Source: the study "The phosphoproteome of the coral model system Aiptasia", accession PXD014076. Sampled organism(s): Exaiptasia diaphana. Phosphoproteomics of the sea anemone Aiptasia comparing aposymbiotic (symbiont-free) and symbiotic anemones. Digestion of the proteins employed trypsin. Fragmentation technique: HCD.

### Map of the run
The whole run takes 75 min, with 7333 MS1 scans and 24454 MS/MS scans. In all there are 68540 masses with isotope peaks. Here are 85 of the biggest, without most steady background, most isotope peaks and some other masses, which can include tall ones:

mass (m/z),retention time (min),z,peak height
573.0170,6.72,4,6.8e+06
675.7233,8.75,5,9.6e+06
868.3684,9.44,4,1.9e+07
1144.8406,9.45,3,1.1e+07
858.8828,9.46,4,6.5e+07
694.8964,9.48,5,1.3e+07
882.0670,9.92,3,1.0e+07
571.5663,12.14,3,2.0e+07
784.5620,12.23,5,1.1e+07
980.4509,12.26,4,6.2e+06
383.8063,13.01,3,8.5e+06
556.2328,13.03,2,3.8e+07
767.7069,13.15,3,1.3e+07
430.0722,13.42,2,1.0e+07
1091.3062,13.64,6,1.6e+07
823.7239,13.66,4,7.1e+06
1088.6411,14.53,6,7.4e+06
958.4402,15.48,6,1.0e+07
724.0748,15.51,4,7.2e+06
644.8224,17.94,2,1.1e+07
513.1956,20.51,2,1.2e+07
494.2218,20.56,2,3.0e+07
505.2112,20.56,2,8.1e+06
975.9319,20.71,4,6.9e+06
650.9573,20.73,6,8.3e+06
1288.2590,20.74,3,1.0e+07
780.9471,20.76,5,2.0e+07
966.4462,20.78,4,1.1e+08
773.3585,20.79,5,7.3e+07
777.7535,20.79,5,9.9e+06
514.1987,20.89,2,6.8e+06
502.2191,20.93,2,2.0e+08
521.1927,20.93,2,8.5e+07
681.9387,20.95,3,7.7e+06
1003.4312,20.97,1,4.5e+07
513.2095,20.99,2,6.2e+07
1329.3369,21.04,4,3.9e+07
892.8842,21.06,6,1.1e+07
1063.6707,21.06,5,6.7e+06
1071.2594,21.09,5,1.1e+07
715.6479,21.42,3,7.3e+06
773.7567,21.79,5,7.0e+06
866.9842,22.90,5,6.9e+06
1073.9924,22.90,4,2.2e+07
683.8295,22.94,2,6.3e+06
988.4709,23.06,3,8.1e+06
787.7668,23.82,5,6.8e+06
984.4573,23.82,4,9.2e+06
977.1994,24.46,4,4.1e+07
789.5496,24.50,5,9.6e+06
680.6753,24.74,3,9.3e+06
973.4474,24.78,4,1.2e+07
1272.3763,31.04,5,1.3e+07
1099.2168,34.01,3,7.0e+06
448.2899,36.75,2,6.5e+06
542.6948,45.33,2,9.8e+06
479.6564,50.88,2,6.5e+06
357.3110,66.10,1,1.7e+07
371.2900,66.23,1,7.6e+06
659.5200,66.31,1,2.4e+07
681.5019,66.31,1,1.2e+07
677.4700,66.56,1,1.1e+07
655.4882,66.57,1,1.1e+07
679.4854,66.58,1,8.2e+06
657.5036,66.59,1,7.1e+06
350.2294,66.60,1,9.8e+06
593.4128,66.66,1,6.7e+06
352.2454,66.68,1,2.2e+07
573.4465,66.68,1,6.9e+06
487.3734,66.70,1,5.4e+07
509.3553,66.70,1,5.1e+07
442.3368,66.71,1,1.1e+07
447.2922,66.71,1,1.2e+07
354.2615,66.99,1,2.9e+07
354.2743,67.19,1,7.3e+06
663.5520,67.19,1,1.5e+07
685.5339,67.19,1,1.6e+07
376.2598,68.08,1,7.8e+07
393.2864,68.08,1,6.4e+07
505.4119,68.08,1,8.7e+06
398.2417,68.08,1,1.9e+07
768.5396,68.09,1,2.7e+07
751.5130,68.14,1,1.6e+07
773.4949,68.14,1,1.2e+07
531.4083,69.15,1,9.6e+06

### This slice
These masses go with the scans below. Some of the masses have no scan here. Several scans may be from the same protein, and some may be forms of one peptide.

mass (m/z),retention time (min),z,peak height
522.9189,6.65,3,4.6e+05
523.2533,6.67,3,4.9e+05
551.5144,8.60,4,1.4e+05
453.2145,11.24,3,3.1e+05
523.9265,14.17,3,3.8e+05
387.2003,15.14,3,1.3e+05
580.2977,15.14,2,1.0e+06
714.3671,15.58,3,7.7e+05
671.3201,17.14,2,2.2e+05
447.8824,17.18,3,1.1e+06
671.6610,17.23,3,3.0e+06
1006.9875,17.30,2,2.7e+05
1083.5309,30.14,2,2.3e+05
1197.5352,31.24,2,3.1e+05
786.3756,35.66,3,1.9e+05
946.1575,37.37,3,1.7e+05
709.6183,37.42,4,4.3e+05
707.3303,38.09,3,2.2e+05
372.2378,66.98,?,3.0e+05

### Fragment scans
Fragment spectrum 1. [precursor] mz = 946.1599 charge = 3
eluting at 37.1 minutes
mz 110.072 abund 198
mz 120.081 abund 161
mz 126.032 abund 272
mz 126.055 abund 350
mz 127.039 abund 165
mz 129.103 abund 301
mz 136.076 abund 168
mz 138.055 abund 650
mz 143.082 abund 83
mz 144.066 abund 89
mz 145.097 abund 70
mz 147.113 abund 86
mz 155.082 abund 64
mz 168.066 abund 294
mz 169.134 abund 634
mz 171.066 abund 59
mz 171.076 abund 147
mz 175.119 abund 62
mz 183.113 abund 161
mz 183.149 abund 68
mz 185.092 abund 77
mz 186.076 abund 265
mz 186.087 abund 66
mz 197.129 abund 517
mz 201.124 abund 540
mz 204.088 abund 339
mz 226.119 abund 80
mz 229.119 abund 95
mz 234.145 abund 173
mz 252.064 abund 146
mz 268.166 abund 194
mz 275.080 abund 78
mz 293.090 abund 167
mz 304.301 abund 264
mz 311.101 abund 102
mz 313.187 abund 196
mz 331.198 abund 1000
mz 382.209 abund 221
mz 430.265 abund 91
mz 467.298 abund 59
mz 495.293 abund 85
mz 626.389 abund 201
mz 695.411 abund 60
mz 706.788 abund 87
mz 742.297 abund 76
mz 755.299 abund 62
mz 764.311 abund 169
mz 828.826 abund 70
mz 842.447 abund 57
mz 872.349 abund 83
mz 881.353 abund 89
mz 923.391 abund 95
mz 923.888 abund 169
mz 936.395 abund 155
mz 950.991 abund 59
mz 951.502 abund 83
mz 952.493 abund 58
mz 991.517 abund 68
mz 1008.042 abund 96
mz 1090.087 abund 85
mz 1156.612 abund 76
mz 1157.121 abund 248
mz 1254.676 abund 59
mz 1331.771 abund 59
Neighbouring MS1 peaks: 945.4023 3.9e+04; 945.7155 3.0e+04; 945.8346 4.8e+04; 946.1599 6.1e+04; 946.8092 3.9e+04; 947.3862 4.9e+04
Candidate: EVPVANLIDLEHSQDRPKS[Phospho]PVVPSK as its M+2 isotope, 85%; else EVPVANLIDLEHS[Phospho]QDRPKSPVVPSK as its M+2 isotope, 5%
Annotated peaks, taking the likeliest candidate: 110.072 -> immonium H; 129.103 -> y1-H2O+; 147.113 -> y1+; 201.124 -> a2+; 229.119 -> b2+; 234.145 -> y2+; 268.166 -> int(PVA); 313.187 -> y3-H2O+; 331.198 -> y3+; 382.209 -> int(PVAN); 430.265 -> y4+; 495.293 -> int(PVANL); 626.389 -> y6+; 695.411 -> y7-H3PO4+; 950.991 -> y17-H3PO4++; 1254.676 -> y23-H3PO4++

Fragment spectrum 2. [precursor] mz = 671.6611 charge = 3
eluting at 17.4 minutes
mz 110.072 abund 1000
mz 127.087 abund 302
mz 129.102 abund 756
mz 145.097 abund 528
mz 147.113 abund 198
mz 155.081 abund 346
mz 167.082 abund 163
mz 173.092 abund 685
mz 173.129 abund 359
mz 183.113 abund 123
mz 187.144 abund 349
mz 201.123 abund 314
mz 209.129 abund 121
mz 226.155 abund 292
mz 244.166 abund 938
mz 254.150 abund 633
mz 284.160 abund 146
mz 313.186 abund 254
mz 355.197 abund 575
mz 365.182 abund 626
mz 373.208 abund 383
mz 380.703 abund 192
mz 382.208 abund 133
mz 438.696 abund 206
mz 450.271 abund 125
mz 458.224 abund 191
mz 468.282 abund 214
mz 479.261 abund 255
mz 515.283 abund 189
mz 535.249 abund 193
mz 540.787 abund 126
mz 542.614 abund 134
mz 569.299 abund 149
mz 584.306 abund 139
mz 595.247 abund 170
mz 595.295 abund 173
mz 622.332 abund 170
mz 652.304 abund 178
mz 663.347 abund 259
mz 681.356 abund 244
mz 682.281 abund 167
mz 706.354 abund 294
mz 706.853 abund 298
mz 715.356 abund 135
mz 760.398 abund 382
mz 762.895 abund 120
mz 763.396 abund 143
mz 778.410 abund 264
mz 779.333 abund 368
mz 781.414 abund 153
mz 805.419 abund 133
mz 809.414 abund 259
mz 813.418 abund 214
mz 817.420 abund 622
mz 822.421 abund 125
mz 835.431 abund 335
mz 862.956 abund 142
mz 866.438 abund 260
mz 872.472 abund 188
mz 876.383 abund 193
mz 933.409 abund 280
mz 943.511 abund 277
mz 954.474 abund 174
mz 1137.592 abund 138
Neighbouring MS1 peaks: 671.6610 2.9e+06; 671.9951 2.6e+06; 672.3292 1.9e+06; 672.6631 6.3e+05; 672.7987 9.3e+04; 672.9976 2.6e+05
Candidate: ATVTIKEEAHGPPSPSS[Phospho]PK, 90%
Annotated peaks: 110.072 -> immonium H; 129.102 -> y1-H2O+; 145.097 -> a2+; 147.113 -> y1+; 155.081 -> b2-H2O+; 173.092 -> b2+; 173.129 -> int(TV-CO); 183.113 -> int(TV-H2O); 201.123 -> int(TV); 226.155 -> y2-H2O+; 244.166 -> y2+; 254.150 -> b3-H2O+; 313.186 -> y3-H3PO4+; 355.197 -> b4-H2O+; 373.208 -> b4+; 438.696 -> y8++; 458.224 -> int(KEEA); 468.282 -> b5-H2O+; 540.787 -> b10++; 569.299 -> b11++; 584.306 -> y6-H3PO4+; 595.247 -> y5+; 681.356 -> y7-H3PO4+; 682.281 -> y6+; 715.356 -> y14-H3PO4++; 778.410 -> y8-H3PO4+; 779.333 -> y7+; 822.421 -> y16-H3PO4++; 835.431 -> y9-H3PO4+; 872.472 -> b8+; 876.383 -> y8+; 933.409 -> y9+; 943.511 -> b9+; 1137.592 -> b11+

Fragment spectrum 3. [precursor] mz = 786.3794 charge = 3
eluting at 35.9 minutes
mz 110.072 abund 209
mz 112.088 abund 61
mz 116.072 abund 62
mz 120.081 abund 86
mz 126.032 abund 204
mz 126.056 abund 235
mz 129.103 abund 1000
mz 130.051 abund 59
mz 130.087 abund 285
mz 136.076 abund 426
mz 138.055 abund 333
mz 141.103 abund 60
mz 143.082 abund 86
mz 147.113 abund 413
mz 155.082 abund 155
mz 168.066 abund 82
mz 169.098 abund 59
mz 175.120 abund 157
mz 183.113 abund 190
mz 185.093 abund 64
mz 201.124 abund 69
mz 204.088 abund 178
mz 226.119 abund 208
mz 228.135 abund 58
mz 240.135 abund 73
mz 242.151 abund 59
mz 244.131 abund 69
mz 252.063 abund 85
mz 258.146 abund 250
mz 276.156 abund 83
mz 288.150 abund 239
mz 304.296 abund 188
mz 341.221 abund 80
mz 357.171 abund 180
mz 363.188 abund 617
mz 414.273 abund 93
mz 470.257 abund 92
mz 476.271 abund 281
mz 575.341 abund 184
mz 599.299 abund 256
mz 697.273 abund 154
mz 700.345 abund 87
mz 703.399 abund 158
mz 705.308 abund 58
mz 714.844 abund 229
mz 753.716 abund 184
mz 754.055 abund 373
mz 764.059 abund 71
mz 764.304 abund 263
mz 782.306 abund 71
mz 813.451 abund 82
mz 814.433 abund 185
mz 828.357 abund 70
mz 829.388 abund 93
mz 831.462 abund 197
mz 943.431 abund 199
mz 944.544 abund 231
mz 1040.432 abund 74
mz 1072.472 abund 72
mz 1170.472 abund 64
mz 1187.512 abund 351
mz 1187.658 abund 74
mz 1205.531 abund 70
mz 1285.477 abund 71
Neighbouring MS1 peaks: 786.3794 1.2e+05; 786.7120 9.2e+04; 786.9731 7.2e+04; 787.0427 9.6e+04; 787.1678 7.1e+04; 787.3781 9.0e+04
Candidate: RMS[Phospho]LETENEDKLQQVISEK, 90%
Annotated peaks: 112.088 -> immonium R-NH3; 129.103 -> y1-H2O+; 130.087 -> y1-NH3+; 147.113 -> y1+; 183.113 -> int(IS-H2O); 201.124 -> int(IS); 228.135 -> int(QV); 242.151 -> int(LQ); 244.131 -> int(DK); 258.146 -> y2-H2O+; 276.156 -> y2+; 288.150 -> b2+; 341.221 -> int(QVI); 357.171 -> b3-H3PO4+; 363.188 -> y3+; 470.257 -> b4-H3PO4+; 476.271 -> y4+; 575.341 -> y5+; 599.299 -> b5-H3PO4+; 697.273 -> b5+; 700.345 -> b6-H3PO4+; 703.399 -> y6+; 714.844 -> b12-H3PO4++; 753.716 -> p-H3PO4+++; 754.055 -> p-H3PO4+++ 13C; 813.451 -> y7-H2O+; 814.433 -> y7-NH3+; 829.388 -> b7-H3PO4+; 831.462 -> y7+; 943.431 -> b8-H3PO4+; 944.544 -> y8+; 1072.472 -> b9-H3PO4+; 1187.512 -> b10-H3PO4+; 1187.658 -> y10+; 1285.477 -> b10+

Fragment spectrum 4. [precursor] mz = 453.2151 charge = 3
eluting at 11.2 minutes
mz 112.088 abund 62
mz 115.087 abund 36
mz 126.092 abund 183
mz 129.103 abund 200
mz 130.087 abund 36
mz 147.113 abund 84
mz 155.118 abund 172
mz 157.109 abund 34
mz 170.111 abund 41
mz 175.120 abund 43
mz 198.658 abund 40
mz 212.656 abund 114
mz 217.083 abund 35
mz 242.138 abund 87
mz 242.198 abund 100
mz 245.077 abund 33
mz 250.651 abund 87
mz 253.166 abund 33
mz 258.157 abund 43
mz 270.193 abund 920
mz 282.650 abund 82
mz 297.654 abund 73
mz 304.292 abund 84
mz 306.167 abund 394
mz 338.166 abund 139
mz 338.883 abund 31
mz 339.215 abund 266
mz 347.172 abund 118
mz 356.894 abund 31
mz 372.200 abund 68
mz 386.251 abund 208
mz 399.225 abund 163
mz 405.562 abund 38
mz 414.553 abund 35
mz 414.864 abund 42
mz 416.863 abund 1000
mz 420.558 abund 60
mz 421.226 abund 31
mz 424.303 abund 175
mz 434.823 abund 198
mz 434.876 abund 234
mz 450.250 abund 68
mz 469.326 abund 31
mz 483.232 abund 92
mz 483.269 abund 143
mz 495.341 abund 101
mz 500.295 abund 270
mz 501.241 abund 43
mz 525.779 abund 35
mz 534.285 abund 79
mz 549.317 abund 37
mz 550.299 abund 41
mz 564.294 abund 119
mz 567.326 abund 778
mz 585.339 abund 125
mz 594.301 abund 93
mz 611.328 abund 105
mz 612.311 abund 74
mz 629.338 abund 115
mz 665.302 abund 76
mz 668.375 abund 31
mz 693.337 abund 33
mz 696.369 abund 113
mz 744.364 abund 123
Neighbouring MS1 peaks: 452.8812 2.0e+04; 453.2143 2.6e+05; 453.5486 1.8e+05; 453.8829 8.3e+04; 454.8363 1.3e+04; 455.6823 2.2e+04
Candidate: RLS[Phospho]LDENM[Oxidation]RK, 99%
Annotated peaks: 112.088 -> immonium R-NH3; 129.103 -> y1-H2O+; 130.087 -> y1-NH3+; 147.113 -> y1+; 170.111 -> b3-H3PO4++; 242.198 -> a2+; 250.651 -> y4-CH4SO++; 253.166 -> b2-NH3+; 270.193 -> b2+; 282.650 -> y4++; 338.166 -> y5-H2O++; 339.215 -> b3-H3PO4+; 347.172 -> y5++; 386.251 -> y3-CH4SO+; 420.558 -> p-H3PO4+++; 450.250 -> y3+; 500.295 -> y4-CH4SO+; 564.294 -> y4+; 567.326 -> b5-H3PO4+; 629.338 -> y5-CH4SO+; 665.302 -> b5+; 693.337 -> y5+; 696.369 -> b6-H3PO4+; 744.364 -> y6-CH4SO+

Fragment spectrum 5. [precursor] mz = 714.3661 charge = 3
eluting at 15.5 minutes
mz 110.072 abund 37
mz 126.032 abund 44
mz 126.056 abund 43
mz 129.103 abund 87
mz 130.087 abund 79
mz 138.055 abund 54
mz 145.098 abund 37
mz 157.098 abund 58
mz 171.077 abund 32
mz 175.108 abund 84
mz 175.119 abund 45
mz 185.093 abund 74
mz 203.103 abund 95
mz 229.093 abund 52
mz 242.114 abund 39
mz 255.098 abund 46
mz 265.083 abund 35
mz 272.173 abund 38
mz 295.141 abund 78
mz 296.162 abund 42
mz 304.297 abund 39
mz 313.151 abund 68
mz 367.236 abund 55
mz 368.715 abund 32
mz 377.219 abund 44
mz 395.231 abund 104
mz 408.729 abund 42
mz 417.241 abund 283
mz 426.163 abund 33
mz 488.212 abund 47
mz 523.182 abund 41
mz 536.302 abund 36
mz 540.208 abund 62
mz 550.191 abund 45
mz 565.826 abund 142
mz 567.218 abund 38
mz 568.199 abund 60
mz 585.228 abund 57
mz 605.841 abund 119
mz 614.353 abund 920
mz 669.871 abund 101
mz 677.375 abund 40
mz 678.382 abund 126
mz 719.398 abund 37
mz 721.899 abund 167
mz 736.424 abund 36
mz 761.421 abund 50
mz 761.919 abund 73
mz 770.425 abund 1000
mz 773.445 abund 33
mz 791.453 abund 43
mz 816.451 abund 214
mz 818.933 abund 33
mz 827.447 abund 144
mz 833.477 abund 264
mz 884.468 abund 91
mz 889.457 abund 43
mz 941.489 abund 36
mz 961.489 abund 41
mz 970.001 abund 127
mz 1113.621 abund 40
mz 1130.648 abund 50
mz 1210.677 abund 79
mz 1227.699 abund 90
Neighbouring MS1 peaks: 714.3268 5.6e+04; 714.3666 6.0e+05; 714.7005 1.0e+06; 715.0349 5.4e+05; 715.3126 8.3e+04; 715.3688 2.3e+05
Candidate: TTGNNNPSQPPTVPPPRNPR, 99%
Annotated peaks: 175.108 -> a2+; 175.119 -> y1+; 185.093 -> b2-H2O+; 203.103 -> b2+; 229.093 -> int(NN); 242.114 -> b3-H2O+; 272.173 -> y2+; 295.141 -> int(PSQ-H2O); 296.162 -> int(PPT); 313.151 -> int(PSQ); 368.715 -> y6++; 395.231 -> int(PPTV); 408.729 -> y7-NH3++; 417.241 -> y7++; 488.212 -> b5+; 565.826 -> y10++; 585.228 -> b6-NH3+; 605.841 -> y11-NH3++; 614.353 -> y11++; 669.871 -> y12-NH3++; 678.382 -> y12++; 719.398 -> y6-NH3+; 721.899 -> y13++; 736.424 -> y6+; 761.421 -> y14-H2O++; 761.919 -> y14-NH3++; 770.425 -> y14++; 816.451 -> y7-NH3+; 818.933 -> y15-NH3++; 827.447 -> y15++; 833.477 -> y7+; 884.468 -> y16++; 941.489 -> y17++; 961.489 -> y18-NH3++; 970.001 -> y18++; 1113.621 -> y10-NH3+; 1130.648 -> y10+; 1210.677 -> y11-NH3+; 1227.699 -> y11+

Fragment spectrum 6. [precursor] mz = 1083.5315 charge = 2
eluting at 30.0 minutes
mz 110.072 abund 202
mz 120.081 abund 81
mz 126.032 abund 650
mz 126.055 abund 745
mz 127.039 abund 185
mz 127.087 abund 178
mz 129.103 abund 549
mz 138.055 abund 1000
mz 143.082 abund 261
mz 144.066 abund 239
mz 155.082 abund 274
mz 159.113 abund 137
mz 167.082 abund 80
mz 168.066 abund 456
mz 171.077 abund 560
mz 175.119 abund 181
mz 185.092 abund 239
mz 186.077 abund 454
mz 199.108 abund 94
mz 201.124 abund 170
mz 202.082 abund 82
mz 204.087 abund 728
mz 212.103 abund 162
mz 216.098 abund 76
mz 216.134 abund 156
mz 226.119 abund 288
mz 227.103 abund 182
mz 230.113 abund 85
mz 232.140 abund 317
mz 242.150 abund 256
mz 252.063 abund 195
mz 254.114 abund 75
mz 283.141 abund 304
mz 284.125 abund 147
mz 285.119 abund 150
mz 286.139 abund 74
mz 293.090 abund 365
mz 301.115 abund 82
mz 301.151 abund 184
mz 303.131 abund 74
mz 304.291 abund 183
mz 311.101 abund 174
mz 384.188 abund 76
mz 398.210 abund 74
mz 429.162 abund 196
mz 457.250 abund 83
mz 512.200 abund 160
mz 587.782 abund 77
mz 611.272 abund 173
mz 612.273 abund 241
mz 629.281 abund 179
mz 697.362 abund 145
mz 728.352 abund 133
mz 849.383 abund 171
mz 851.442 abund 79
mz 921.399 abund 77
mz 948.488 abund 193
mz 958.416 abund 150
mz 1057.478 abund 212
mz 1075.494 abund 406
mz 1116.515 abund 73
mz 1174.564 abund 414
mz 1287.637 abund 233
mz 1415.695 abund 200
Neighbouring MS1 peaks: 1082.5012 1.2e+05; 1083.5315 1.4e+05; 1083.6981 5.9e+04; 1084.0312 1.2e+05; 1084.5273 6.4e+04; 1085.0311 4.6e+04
Candidate: GSSSKPSDETVVLQTTTNSVE, 60%
Annotated peaks: 301.115 -> b4-H2O+; 587.782 -> b12++; 958.416 -> b10-H2O+; 1057.478 -> b11-H2O+; 1075.494 -> b11+; 1174.564 -> b12+; 1287.637 -> b13+; 1415.695 -> b14+

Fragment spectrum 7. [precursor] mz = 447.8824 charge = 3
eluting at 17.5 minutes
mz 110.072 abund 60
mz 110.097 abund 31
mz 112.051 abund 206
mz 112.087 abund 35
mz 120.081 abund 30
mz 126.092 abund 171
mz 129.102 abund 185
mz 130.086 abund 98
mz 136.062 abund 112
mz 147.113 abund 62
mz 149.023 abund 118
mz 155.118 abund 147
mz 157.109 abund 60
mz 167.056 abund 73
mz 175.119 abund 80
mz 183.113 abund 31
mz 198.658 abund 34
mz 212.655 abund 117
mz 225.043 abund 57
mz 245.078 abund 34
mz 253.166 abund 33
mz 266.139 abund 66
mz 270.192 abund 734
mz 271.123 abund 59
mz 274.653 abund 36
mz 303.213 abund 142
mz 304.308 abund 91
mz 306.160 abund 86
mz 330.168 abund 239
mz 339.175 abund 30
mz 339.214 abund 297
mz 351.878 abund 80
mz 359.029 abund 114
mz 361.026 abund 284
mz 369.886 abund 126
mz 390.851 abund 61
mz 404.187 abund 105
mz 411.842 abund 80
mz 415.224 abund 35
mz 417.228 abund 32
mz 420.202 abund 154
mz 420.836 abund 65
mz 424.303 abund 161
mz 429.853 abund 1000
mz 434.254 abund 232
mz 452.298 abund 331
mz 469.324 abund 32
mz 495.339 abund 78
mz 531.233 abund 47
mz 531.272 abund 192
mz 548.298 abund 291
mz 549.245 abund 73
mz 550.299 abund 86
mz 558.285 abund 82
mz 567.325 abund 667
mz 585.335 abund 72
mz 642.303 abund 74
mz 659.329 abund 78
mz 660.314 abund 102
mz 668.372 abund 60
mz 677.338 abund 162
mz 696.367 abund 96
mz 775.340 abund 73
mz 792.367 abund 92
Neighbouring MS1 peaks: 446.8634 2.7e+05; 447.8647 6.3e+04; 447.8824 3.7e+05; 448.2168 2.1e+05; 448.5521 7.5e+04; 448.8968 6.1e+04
Compared with scan 4, this peptide measures about 16.00 Da lighter. The peaks in common include scan 4's b2+ and y1+. Shifted by that mass, divided by the ion's charge: scan 4's y3+ to 434.254, y4+ to 548.298, y4++ to 274.653, y5+ to 677.338, y5++ to 339.175.
Candidate: RLS[Phospho]LDENMRK, 99%
Annotated peaks: 112.087 -> immonium R-NH3; 129.102 -> y1-H2O+; 130.086 -> y1-NH3+; 147.113 -> y1+; 245.078 -> int(DE); 253.166 -> b2-NH3+; 266.139 -> y4-NH3++; 270.192 -> b2+; 274.653 -> y4++; 303.213 -> y2+; 330.168 -> y5-H2O++; 339.175 -> y5++; 339.214 -> b3-H3PO4+; 415.224 -> p-H3PO4+++; 417.228 -> y3-NH3+; 434.254 -> y3+; 452.298 -> b4-H3PO4+; 531.233 -> int(ENMR); 531.272 -> y4-NH3+; 548.298 -> y4+; 567.325 -> b5-H3PO4+; 659.329 -> y5-H2O+; 660.314 -> y5-NH3+; 677.338 -> y5+; 696.367 -> b6-H3PO4+; 775.340 -> y6-NH3+; 792.367 -> y6+

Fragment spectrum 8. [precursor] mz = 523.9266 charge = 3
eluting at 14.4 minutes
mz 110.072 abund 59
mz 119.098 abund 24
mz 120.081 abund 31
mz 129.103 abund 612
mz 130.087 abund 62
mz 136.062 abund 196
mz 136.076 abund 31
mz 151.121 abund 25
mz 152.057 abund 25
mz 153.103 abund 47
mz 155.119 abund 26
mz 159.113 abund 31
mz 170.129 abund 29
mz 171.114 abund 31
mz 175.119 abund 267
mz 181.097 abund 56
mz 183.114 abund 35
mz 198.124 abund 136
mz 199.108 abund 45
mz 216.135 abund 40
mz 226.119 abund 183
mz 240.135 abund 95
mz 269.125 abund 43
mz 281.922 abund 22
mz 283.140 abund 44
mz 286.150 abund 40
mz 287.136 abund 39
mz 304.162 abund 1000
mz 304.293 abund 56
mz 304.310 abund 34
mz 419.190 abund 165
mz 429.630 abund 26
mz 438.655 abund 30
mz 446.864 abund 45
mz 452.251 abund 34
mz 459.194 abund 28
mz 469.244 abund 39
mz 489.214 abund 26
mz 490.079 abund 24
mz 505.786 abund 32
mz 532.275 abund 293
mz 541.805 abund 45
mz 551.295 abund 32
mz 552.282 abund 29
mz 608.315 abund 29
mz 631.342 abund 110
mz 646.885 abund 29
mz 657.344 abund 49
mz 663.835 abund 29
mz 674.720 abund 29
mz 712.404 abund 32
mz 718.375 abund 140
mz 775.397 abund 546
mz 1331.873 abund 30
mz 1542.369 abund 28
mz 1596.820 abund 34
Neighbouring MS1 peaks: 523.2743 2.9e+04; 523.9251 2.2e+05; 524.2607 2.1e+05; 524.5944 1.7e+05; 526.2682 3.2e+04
Candidate: KSS[Phospho]LGNKGSVLDER, 95%
Annotated peaks: 171.114 -> int(LG); 175.119 -> y1+; 198.124 -> b2-H2O+; 199.108 -> b2-NH3+; 216.135 -> b2+; 286.150 -> y2-H2O+; 287.136 -> y2-NH3+; 304.162 -> y2+; 419.190 -> y3+; 452.251 -> y8++; 532.275 -> y4+; 631.342 -> y5+; 718.375 -> y6+; 775.397 -> y7+

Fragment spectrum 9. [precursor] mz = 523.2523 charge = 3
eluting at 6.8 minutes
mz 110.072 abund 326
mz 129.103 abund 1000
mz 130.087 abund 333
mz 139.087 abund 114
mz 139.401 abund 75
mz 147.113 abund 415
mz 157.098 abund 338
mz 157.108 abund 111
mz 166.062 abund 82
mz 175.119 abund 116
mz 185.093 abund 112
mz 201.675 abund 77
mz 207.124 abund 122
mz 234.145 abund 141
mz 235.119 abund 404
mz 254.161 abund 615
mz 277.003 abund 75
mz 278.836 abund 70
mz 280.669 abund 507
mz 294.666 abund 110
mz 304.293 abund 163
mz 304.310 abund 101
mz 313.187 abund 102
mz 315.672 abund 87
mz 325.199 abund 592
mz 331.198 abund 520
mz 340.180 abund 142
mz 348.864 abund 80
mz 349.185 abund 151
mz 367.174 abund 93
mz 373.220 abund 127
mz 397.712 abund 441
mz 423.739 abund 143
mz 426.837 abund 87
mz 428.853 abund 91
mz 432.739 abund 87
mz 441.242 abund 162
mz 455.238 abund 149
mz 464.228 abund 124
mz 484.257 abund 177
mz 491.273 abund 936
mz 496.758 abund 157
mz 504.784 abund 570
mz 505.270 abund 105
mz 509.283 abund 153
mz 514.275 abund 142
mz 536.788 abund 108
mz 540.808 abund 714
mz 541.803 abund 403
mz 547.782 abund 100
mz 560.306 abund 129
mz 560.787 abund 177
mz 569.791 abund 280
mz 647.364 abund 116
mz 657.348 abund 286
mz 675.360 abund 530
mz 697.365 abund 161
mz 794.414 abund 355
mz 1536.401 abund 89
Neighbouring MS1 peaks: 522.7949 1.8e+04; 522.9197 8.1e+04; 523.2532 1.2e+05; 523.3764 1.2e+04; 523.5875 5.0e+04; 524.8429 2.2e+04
Candidate: RPAPSPS[Phospho]PHTQPSK as its M+1 isotope, 65%; else RPAPS[Phospho]PSPHTQPSK as its M+1 isotope, 30%
Annotated peaks, taking the likeliest candidate: 110.072 -> immonium H; 129.103 -> y1-H2O+; 130.087 -> y1-NH3+; 147.113 -> y1+; 157.098 -> y3-H2O++; 185.093 -> int(PS); 207.124 -> int(PH-CO); 234.145 -> y2+; 235.119 -> int(PH); 254.161 -> b2+; 294.666 -> b6-H2O++; 313.187 -> y3-H2O+; 325.199 -> b3+; 331.198 -> y3+; 340.180 -> y6-H2O++; 349.185 -> y6++; 367.174 -> int(HTQ); 397.712 -> y7++; 441.242 -> y4-H2O+; 455.238 -> b9-H3PO4++; 464.228 -> int(PHTQ); 491.273 -> b5-H2O+; 509.283 -> b5+; 560.306 -> y5+; 569.791 -> b11-H3PO4++; 675.360 -> b7-H3PO4+; 697.365 -> y6+; 794.414 -> y7+

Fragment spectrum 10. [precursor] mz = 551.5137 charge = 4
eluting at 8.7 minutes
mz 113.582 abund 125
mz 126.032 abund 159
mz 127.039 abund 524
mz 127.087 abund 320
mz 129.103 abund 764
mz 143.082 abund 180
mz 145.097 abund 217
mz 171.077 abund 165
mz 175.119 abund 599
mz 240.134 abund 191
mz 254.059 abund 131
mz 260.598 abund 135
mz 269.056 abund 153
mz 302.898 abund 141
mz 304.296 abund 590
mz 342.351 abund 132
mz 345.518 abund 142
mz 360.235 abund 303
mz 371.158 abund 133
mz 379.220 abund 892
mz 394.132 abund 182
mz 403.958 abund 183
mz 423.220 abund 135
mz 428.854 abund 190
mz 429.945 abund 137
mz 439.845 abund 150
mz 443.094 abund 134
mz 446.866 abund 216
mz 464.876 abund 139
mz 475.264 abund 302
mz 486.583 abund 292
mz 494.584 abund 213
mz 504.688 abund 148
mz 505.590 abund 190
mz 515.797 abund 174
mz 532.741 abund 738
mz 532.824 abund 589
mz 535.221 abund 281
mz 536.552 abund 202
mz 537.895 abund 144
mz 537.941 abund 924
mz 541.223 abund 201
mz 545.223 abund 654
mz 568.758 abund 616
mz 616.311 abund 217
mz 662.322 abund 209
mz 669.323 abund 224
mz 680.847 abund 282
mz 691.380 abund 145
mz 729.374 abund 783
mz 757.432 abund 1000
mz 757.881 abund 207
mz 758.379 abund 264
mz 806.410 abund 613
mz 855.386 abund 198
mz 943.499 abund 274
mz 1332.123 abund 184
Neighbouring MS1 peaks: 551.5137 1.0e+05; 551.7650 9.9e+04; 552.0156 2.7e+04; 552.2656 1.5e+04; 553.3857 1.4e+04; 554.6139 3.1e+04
Candidate: unidentified

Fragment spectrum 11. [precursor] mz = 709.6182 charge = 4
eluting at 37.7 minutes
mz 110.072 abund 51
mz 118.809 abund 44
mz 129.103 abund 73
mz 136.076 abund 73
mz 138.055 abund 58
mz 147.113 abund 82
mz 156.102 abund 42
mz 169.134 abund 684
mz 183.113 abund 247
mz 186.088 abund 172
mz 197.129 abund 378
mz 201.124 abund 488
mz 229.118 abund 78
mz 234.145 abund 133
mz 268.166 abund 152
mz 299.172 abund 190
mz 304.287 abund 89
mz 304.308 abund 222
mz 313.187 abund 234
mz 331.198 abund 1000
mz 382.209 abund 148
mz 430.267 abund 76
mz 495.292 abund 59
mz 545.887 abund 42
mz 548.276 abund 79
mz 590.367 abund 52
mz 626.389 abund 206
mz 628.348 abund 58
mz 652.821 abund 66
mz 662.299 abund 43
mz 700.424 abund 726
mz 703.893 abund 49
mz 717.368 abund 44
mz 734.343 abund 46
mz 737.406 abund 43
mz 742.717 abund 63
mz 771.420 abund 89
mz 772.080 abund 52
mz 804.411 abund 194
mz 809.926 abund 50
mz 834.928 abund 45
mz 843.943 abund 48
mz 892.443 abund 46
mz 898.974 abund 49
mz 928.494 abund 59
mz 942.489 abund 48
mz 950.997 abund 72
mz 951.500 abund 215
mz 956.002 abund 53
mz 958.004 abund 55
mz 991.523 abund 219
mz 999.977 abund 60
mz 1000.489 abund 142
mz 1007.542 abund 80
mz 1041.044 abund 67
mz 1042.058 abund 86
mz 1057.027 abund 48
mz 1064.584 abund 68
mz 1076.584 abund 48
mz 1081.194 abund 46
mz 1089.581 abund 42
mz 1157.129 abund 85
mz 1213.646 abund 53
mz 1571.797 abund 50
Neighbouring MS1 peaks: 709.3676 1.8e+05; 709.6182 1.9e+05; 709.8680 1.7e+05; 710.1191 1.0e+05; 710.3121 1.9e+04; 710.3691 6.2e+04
Candidate: EVPVANLIDLEHSQDRPKS[Phospho]PVVPSK as its M+1 isotope, 60%; else EVPVANLIDLEHS[Phospho]QDRPKSPVVPSK as its M+1 isotope, 30%
Annotated peaks, taking the likeliest candidate: 110.072 -> immonium H; 129.103 -> y1-H2O+; 147.113 -> y1+; 201.124 -> a2+; 229.118 -> b2+; 234.145 -> y2+; 268.166 -> int(PVA); 299.172 -> int(ANL); 313.187 -> y3-H2O+; 331.198 -> y3+; 382.209 -> int(PVAN); 430.267 -> y4+; 495.292 -> int(PVANL); 626.389 -> y6+; 703.893 -> y13-H3PO4++; 950.997 -> y17-H3PO4++; 951.500 -> y17-H3PO4++ 13C; 999.977 -> y17++; 1007.542 -> y18-H3PO4++

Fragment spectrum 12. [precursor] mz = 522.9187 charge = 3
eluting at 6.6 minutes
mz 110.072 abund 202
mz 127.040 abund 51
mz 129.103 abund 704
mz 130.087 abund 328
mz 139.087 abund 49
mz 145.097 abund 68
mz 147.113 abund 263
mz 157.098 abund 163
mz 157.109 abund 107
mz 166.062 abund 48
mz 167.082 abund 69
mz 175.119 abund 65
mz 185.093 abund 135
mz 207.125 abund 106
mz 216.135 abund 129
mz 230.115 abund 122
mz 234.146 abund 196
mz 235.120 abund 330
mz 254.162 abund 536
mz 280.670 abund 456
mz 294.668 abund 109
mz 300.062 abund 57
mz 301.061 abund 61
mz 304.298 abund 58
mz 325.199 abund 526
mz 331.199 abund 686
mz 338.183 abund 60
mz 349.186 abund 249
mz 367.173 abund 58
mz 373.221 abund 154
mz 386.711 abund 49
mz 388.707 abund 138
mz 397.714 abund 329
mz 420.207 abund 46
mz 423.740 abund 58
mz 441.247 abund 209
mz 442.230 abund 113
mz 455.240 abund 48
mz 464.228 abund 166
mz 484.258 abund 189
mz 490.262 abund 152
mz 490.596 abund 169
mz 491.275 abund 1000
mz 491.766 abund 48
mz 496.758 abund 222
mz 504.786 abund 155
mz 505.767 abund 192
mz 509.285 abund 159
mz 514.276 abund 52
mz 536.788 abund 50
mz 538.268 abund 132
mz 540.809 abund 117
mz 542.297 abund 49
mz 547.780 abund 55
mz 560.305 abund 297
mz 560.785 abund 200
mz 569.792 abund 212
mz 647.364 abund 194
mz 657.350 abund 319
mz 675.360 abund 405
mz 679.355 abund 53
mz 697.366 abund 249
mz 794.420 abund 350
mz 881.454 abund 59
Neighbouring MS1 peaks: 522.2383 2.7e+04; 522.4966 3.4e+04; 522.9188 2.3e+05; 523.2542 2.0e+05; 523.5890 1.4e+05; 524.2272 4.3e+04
Candidate: RPAPS[Phospho]PSPHTQPSK, 75%; else RPAPSPS[Phospho]PHTQPSK, 20%
Annotated peaks, taking the likeliest candidate: 110.072 -> immonium H; 129.103 -> y1-H2O+; 130.087 -> y1-NH3+; 147.113 -> y1+; 157.098 -> y3-H2O++; 167.082 -> int(PS-H2O); 185.093 -> int(PS); 207.125 -> int(PH-CO); 216.135 -> y2-H2O+; 230.115 -> int(TQ); 234.146 -> y2+; 235.120 -> int(PH); 254.162 -> b2+; 294.668 -> b6-H3PO4++; 325.199 -> b3+; 331.199 -> y3+; 338.183 -> b7-H3PO4++; 349.186 -> y6++; 367.173 -> int(HTQ); 386.711 -> b8-H3PO4++; 388.707 -> y7-H2O++; 397.714 -> y7++; 441.247 -> y4-H2O+; 442.230 -> y4-NH3+; 455.240 -> b9-H3PO4++; 464.228 -> int(PHTQ); 490.262 -> p-H3PO4+++; 490.596 -> p-H3PO4+++ 13C; 491.275 -> b5-H3PO4+; 505.767 -> b10-H3PO4++; 542.297 -> y5-H2O+; 560.305 -> y5+; 569.792 -> b11-H3PO4++; 675.360 -> b7-H3PO4+; 679.355 -> y6-H2O+; 697.366 -> y6+; 794.420 -> y7+; 881.454 -> y8+

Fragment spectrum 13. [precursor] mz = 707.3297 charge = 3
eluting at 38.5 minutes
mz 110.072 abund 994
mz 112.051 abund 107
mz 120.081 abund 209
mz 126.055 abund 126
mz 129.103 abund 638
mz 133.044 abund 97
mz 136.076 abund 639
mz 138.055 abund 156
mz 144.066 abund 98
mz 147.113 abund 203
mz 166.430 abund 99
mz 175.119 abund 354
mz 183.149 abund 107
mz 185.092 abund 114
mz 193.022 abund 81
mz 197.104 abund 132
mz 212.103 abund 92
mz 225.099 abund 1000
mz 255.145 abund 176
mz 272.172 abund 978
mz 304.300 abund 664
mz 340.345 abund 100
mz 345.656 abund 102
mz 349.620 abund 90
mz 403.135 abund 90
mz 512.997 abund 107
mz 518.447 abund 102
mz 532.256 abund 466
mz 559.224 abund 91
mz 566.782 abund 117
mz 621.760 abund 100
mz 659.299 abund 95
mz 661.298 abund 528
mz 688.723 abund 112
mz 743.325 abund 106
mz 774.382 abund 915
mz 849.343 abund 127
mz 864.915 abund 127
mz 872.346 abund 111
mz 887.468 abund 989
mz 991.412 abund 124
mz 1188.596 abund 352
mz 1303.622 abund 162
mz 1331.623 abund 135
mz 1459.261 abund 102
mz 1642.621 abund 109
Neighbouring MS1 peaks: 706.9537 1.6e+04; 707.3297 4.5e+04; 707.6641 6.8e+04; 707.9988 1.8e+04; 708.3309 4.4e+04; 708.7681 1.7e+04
Candidate: HSPS[Phospho]ISKDSDVLLEMEPR, 60%; else HSPSIS[Phospho]KDSDVLLEMEPR, 35%
Annotated peaks, taking the likeliest candidate: 110.072 -> immonium H; 175.119 -> y1+; 185.092 -> int(SP); 197.104 -> a2+; 225.099 -> b2+; 255.145 -> y2-NH3+; 272.172 -> y2+; 532.256 -> y4+; 661.298 -> y5+; 774.382 -> y6+; 887.468 -> y7+; 1188.596 -> y10+; 1303.622 -> y11+

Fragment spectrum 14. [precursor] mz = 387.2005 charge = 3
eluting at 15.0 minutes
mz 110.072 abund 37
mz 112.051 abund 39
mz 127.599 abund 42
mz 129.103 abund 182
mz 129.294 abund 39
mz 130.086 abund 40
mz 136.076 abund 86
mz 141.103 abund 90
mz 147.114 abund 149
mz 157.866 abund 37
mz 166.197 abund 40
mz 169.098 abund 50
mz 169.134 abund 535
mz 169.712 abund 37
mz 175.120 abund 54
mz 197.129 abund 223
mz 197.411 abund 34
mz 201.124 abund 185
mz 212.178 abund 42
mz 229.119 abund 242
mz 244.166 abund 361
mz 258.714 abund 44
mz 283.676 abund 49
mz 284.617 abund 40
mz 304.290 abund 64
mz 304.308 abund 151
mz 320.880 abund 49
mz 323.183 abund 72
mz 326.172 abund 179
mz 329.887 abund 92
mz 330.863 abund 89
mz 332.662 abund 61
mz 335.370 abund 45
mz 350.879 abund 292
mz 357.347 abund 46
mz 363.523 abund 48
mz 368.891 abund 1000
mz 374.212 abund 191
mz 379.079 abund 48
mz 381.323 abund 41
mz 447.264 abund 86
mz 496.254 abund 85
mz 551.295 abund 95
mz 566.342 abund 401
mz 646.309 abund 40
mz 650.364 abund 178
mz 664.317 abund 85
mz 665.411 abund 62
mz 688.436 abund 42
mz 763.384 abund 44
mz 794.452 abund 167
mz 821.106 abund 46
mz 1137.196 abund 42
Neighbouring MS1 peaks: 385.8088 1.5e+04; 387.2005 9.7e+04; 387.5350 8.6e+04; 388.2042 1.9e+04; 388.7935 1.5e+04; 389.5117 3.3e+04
Candidate: APVEVPRS[Phospho]PK, 99%
Annotated peaks: 129.103 -> y1-H2O+; 130.086 -> y1-NH3+; 141.103 -> a2+; 147.114 -> y1+; 169.098 -> b2+; 244.166 -> y2+; 283.676 -> y5-H3PO4++; 326.172 -> int(PVE); 332.662 -> y5++; 363.523 -> y9+++; 447.264 -> y8-H3PO4++; 496.254 -> y8++; 566.342 -> y5-H3PO4+; 646.309 -> y5-H2O+; 664.317 -> y5+; 665.411 -> y6-H3PO4+; 763.384 -> y6+; 794.452 -> y7-H3PO4+

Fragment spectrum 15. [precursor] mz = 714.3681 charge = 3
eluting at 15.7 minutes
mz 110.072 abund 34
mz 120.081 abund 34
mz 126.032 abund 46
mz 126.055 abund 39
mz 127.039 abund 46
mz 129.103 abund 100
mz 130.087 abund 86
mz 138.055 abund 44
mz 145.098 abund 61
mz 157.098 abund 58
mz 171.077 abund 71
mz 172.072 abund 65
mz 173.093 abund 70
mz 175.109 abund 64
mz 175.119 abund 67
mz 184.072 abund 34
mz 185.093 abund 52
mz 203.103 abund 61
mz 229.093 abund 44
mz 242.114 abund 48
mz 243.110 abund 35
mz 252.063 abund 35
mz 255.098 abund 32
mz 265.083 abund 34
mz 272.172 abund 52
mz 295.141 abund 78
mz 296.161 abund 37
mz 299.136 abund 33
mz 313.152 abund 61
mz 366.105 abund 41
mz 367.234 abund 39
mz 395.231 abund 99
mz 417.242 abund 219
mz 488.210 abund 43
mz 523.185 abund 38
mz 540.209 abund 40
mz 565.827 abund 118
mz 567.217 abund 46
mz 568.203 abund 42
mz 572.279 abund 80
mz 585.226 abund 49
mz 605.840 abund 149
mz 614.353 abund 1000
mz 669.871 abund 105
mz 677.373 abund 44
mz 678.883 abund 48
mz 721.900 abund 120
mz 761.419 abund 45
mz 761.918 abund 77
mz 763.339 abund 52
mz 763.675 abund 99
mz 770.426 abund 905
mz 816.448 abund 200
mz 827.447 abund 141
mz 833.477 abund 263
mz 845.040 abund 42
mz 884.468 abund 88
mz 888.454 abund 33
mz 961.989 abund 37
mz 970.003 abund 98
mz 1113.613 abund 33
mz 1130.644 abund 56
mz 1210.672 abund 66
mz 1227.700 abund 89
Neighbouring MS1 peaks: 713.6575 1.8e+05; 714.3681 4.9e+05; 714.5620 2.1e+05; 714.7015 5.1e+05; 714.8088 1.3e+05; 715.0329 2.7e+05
The same precursor as scan 5 and at about the same time. Shared peaks include that scan's y10++, y11+, y11++, y13++, y14++, y15++, y16++ and y18++.
Candidate: TTGNNNPSQPPTVPPPRNPR, 99%
Annotated peaks: 172.072 -> int(GN); 175.109 -> a2+; 175.119 -> y1+; 185.093 -> b2-H2O+; 203.103 -> b2+; 229.093 -> int(NN); 242.114 -> b3-H2O+; 272.172 -> y2+; 295.141 -> int(PSQ-H2O); 296.161 -> int(PPT); 299.136 -> int(NPS); 313.152 -> int(PSQ); 395.231 -> int(PPTV); 417.242 -> y7++; 488.210 -> b5+; 565.827 -> y10++; 585.226 -> b6-NH3+; 605.840 -> y11-NH3++; 614.353 -> y11++; 669.871 -> y12-NH3++; 721.900 -> y13++; 761.419 -> y14-H2O++; 761.918 -> y14-NH3++; 770.426 -> y14++; 816.448 -> y7-NH3+; 827.447 -> y15++; 833.477 -> y7+; 884.468 -> y16++; 970.003 -> y18++; 1113.613 -> y10-NH3+; 1130.644 -> y10+; 1210.672 -> y11-NH3+; 1227.700 -> y11+

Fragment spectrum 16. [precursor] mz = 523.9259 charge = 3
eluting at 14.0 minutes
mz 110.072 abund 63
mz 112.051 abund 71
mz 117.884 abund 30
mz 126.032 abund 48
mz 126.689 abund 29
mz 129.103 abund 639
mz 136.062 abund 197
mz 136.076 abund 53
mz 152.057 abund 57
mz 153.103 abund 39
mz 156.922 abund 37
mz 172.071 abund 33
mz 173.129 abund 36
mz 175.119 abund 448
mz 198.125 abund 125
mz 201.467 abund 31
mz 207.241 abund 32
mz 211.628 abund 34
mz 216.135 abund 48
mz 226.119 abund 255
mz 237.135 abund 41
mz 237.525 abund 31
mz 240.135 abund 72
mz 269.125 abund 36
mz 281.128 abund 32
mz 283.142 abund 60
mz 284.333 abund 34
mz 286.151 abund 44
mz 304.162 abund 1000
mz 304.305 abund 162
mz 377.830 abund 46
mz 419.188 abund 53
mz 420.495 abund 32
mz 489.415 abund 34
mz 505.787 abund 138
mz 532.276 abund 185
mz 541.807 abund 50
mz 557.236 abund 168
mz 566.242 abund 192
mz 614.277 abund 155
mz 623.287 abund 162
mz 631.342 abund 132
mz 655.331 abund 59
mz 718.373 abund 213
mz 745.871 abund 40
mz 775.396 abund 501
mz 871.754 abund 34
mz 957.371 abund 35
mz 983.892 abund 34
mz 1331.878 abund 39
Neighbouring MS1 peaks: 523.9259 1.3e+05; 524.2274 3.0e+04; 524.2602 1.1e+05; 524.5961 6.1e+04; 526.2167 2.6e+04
Same precursor as scan 8 and at about the same time. Recurring here: scan 8's b2+, y1+, y2+, y3+, y4+, y5+, y6+ and y7+.
Candidate: KSS[Phospho]LGNKGSVLDER, 90%; else KS[Phospho]SLGNKGSVLDER, 10%
Annotated peaks, taking the likeliest candidate: 172.071 -> int(GN); 175.119 -> y1+; 198.125 -> b2-H2O+; 216.135 -> b2+; 286.151 -> y2-H2O+; 304.162 -> y2+; 419.188 -> y3+; 532.276 -> y4+; 631.342 -> y5+; 718.373 -> y6+; 775.396 -> y7+

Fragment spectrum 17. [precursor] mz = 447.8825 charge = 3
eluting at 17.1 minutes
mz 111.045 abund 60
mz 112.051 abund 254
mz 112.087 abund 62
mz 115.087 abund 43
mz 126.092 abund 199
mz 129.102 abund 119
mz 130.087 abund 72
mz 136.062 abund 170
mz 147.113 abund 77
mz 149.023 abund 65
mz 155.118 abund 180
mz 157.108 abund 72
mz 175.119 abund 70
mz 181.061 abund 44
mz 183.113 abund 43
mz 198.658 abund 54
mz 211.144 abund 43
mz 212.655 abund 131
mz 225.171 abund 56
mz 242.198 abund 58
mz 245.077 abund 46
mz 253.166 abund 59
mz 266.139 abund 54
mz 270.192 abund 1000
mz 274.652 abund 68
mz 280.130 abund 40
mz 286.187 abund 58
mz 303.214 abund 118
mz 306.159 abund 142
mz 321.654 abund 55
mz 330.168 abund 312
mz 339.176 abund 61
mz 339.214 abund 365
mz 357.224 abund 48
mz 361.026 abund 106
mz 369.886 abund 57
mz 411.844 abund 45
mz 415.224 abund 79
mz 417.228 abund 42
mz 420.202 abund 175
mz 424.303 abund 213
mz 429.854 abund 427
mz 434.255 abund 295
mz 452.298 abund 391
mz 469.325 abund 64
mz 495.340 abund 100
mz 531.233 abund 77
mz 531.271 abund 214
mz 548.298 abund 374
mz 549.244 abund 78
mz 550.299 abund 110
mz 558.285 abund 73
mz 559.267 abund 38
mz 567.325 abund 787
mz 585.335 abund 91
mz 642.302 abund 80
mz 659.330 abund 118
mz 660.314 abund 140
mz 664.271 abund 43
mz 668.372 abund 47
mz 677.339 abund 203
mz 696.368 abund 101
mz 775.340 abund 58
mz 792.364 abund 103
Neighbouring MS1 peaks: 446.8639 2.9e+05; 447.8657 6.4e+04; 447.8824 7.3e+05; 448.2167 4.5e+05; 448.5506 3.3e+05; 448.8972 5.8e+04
Same precursor as scan 7 and at about the same time. Recurring here: scan 7's y1+, y2+, y3+, y4+, y4++, y5+, y5++ and y6+.
Candidate: RLS[Phospho]LDENMRK, 99%
Annotated peaks: 112.087 -> immonium R-NH3; 129.102 -> y1-H2O+; 130.087 -> y1-NH3+; 147.113 -> y1+; 242.198 -> a2+; 245.077 -> int(DE); 253.166 -> b2-NH3+; 266.139 -> y4-NH3++; 270.192 -> b2+; 274.652 -> y4++; 286.187 -> y2-NH3+; 303.214 -> y2+; 330.168 -> y5-H2O++; 339.176 -> y5++; 339.214 -> b3-H3PO4+; 415.224 -> p-H3PO4+++; 417.228 -> y3-NH3+; 434.255 -> y3+; 452.298 -> b4-H3PO4+; 531.233 -> int(ENMR); 531.271 -> y4-NH3+; 548.298 -> y4+; 567.325 -> b5-H3PO4+; 659.330 -> y5-H2O+; 660.314 -> y5-NH3+; 677.339 -> y5+; 696.368 -> b6-H3PO4+; 775.340 -> y6-NH3+; 792.364 -> y6+

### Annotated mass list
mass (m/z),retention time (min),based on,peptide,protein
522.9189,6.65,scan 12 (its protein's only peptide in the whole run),RPAPS[Phospho]PSPHTQPSK (site uncertain),Parafibromin (A0A913Y1I6) (rests on one peptide)
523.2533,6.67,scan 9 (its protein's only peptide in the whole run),RPAPSPS[Phospho]PHTQPSK as its M+1 isotope (site uncertain),Parafibromin (A0A913Y1I6) (rests on one peptide)
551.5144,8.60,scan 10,unknown,-
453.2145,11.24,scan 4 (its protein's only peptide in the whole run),RLS[Phospho]LDENM[Oxidation]RK,LIM zinc-binding domain-containing protein (A0A913WS59) (rests on one peptide)
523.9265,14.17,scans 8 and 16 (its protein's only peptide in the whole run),KSS[Phospho]LGNKGSVLDER,non-specific serine/threonine protein kinase (A0A913XKP3) (rests on one peptide)
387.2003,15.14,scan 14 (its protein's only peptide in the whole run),APVEVPRS[Phospho]PK,Acetyl-CoA carboxylase (A0A913XDL4) (rests on one peptide)
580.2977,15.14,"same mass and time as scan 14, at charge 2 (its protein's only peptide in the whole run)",APVEVPRS[Phospho]PK,Acetyl-CoA carboxylase (A0A913XDL4) (rests on one peptide)
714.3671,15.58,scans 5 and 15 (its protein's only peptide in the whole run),TTGNNNPSQPPTVPPPRNPR,Cytochrome b-245 light chain (A0A913XPU5) (rests on one peptide)
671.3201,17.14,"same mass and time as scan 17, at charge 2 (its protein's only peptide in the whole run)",RLS[Phospho]LDENMRK,LIM zinc-binding domain-containing protein (A0A913WS59) (rests on one peptide)
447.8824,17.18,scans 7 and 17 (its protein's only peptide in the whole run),RLS[Phospho]LDENMRK,LIM zinc-binding domain-containing protein (A0A913WS59) (rests on one peptide)
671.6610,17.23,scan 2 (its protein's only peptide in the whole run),ATVTIKEEAHGPPSPSS[Phospho]PK,Actin interacting protein 3-like C-terminal domain-containing protein (A0A913Y0X9) (rests on one peptide)
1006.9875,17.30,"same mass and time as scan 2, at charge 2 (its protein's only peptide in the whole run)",ATVTIKEEAHGPPSPSS[Phospho]PK,Actin interacting protein 3-like C-terminal domain-containing protein (A0A913Y0X9) (rests on one peptide)
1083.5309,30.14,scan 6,GSSSKPSDETVVLQTTTNSVE (uncertain),"Uncharacterized protein (A0A913XQA7), if the peptide is right"
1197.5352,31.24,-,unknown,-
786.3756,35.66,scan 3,RMS[Phospho]LETENEDKLQQVISEK,Uncharacterized protein (A0A913YS15)
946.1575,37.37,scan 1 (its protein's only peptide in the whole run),EVPVANLIDLEHSQDRPKS[Phospho]PVVPSK as its M+2 isotope (site uncertain),Rho-GAP domain-containing protein (A0A913YGB8) (rests on one peptide)
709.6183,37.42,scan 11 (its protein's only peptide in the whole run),EVPVANLIDLEHSQDRPKS[Phospho]PVVPSK as its M+1 isotope (site uncertain),Rho-GAP domain-containing protein (A0A913YGB8) (rests on one peptide)
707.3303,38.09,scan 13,HSPS[Phospho]ISKDSDVLLEMEPR (site uncertain),Anoctamin dimerisation domain-containing protein (A0A913YL07)
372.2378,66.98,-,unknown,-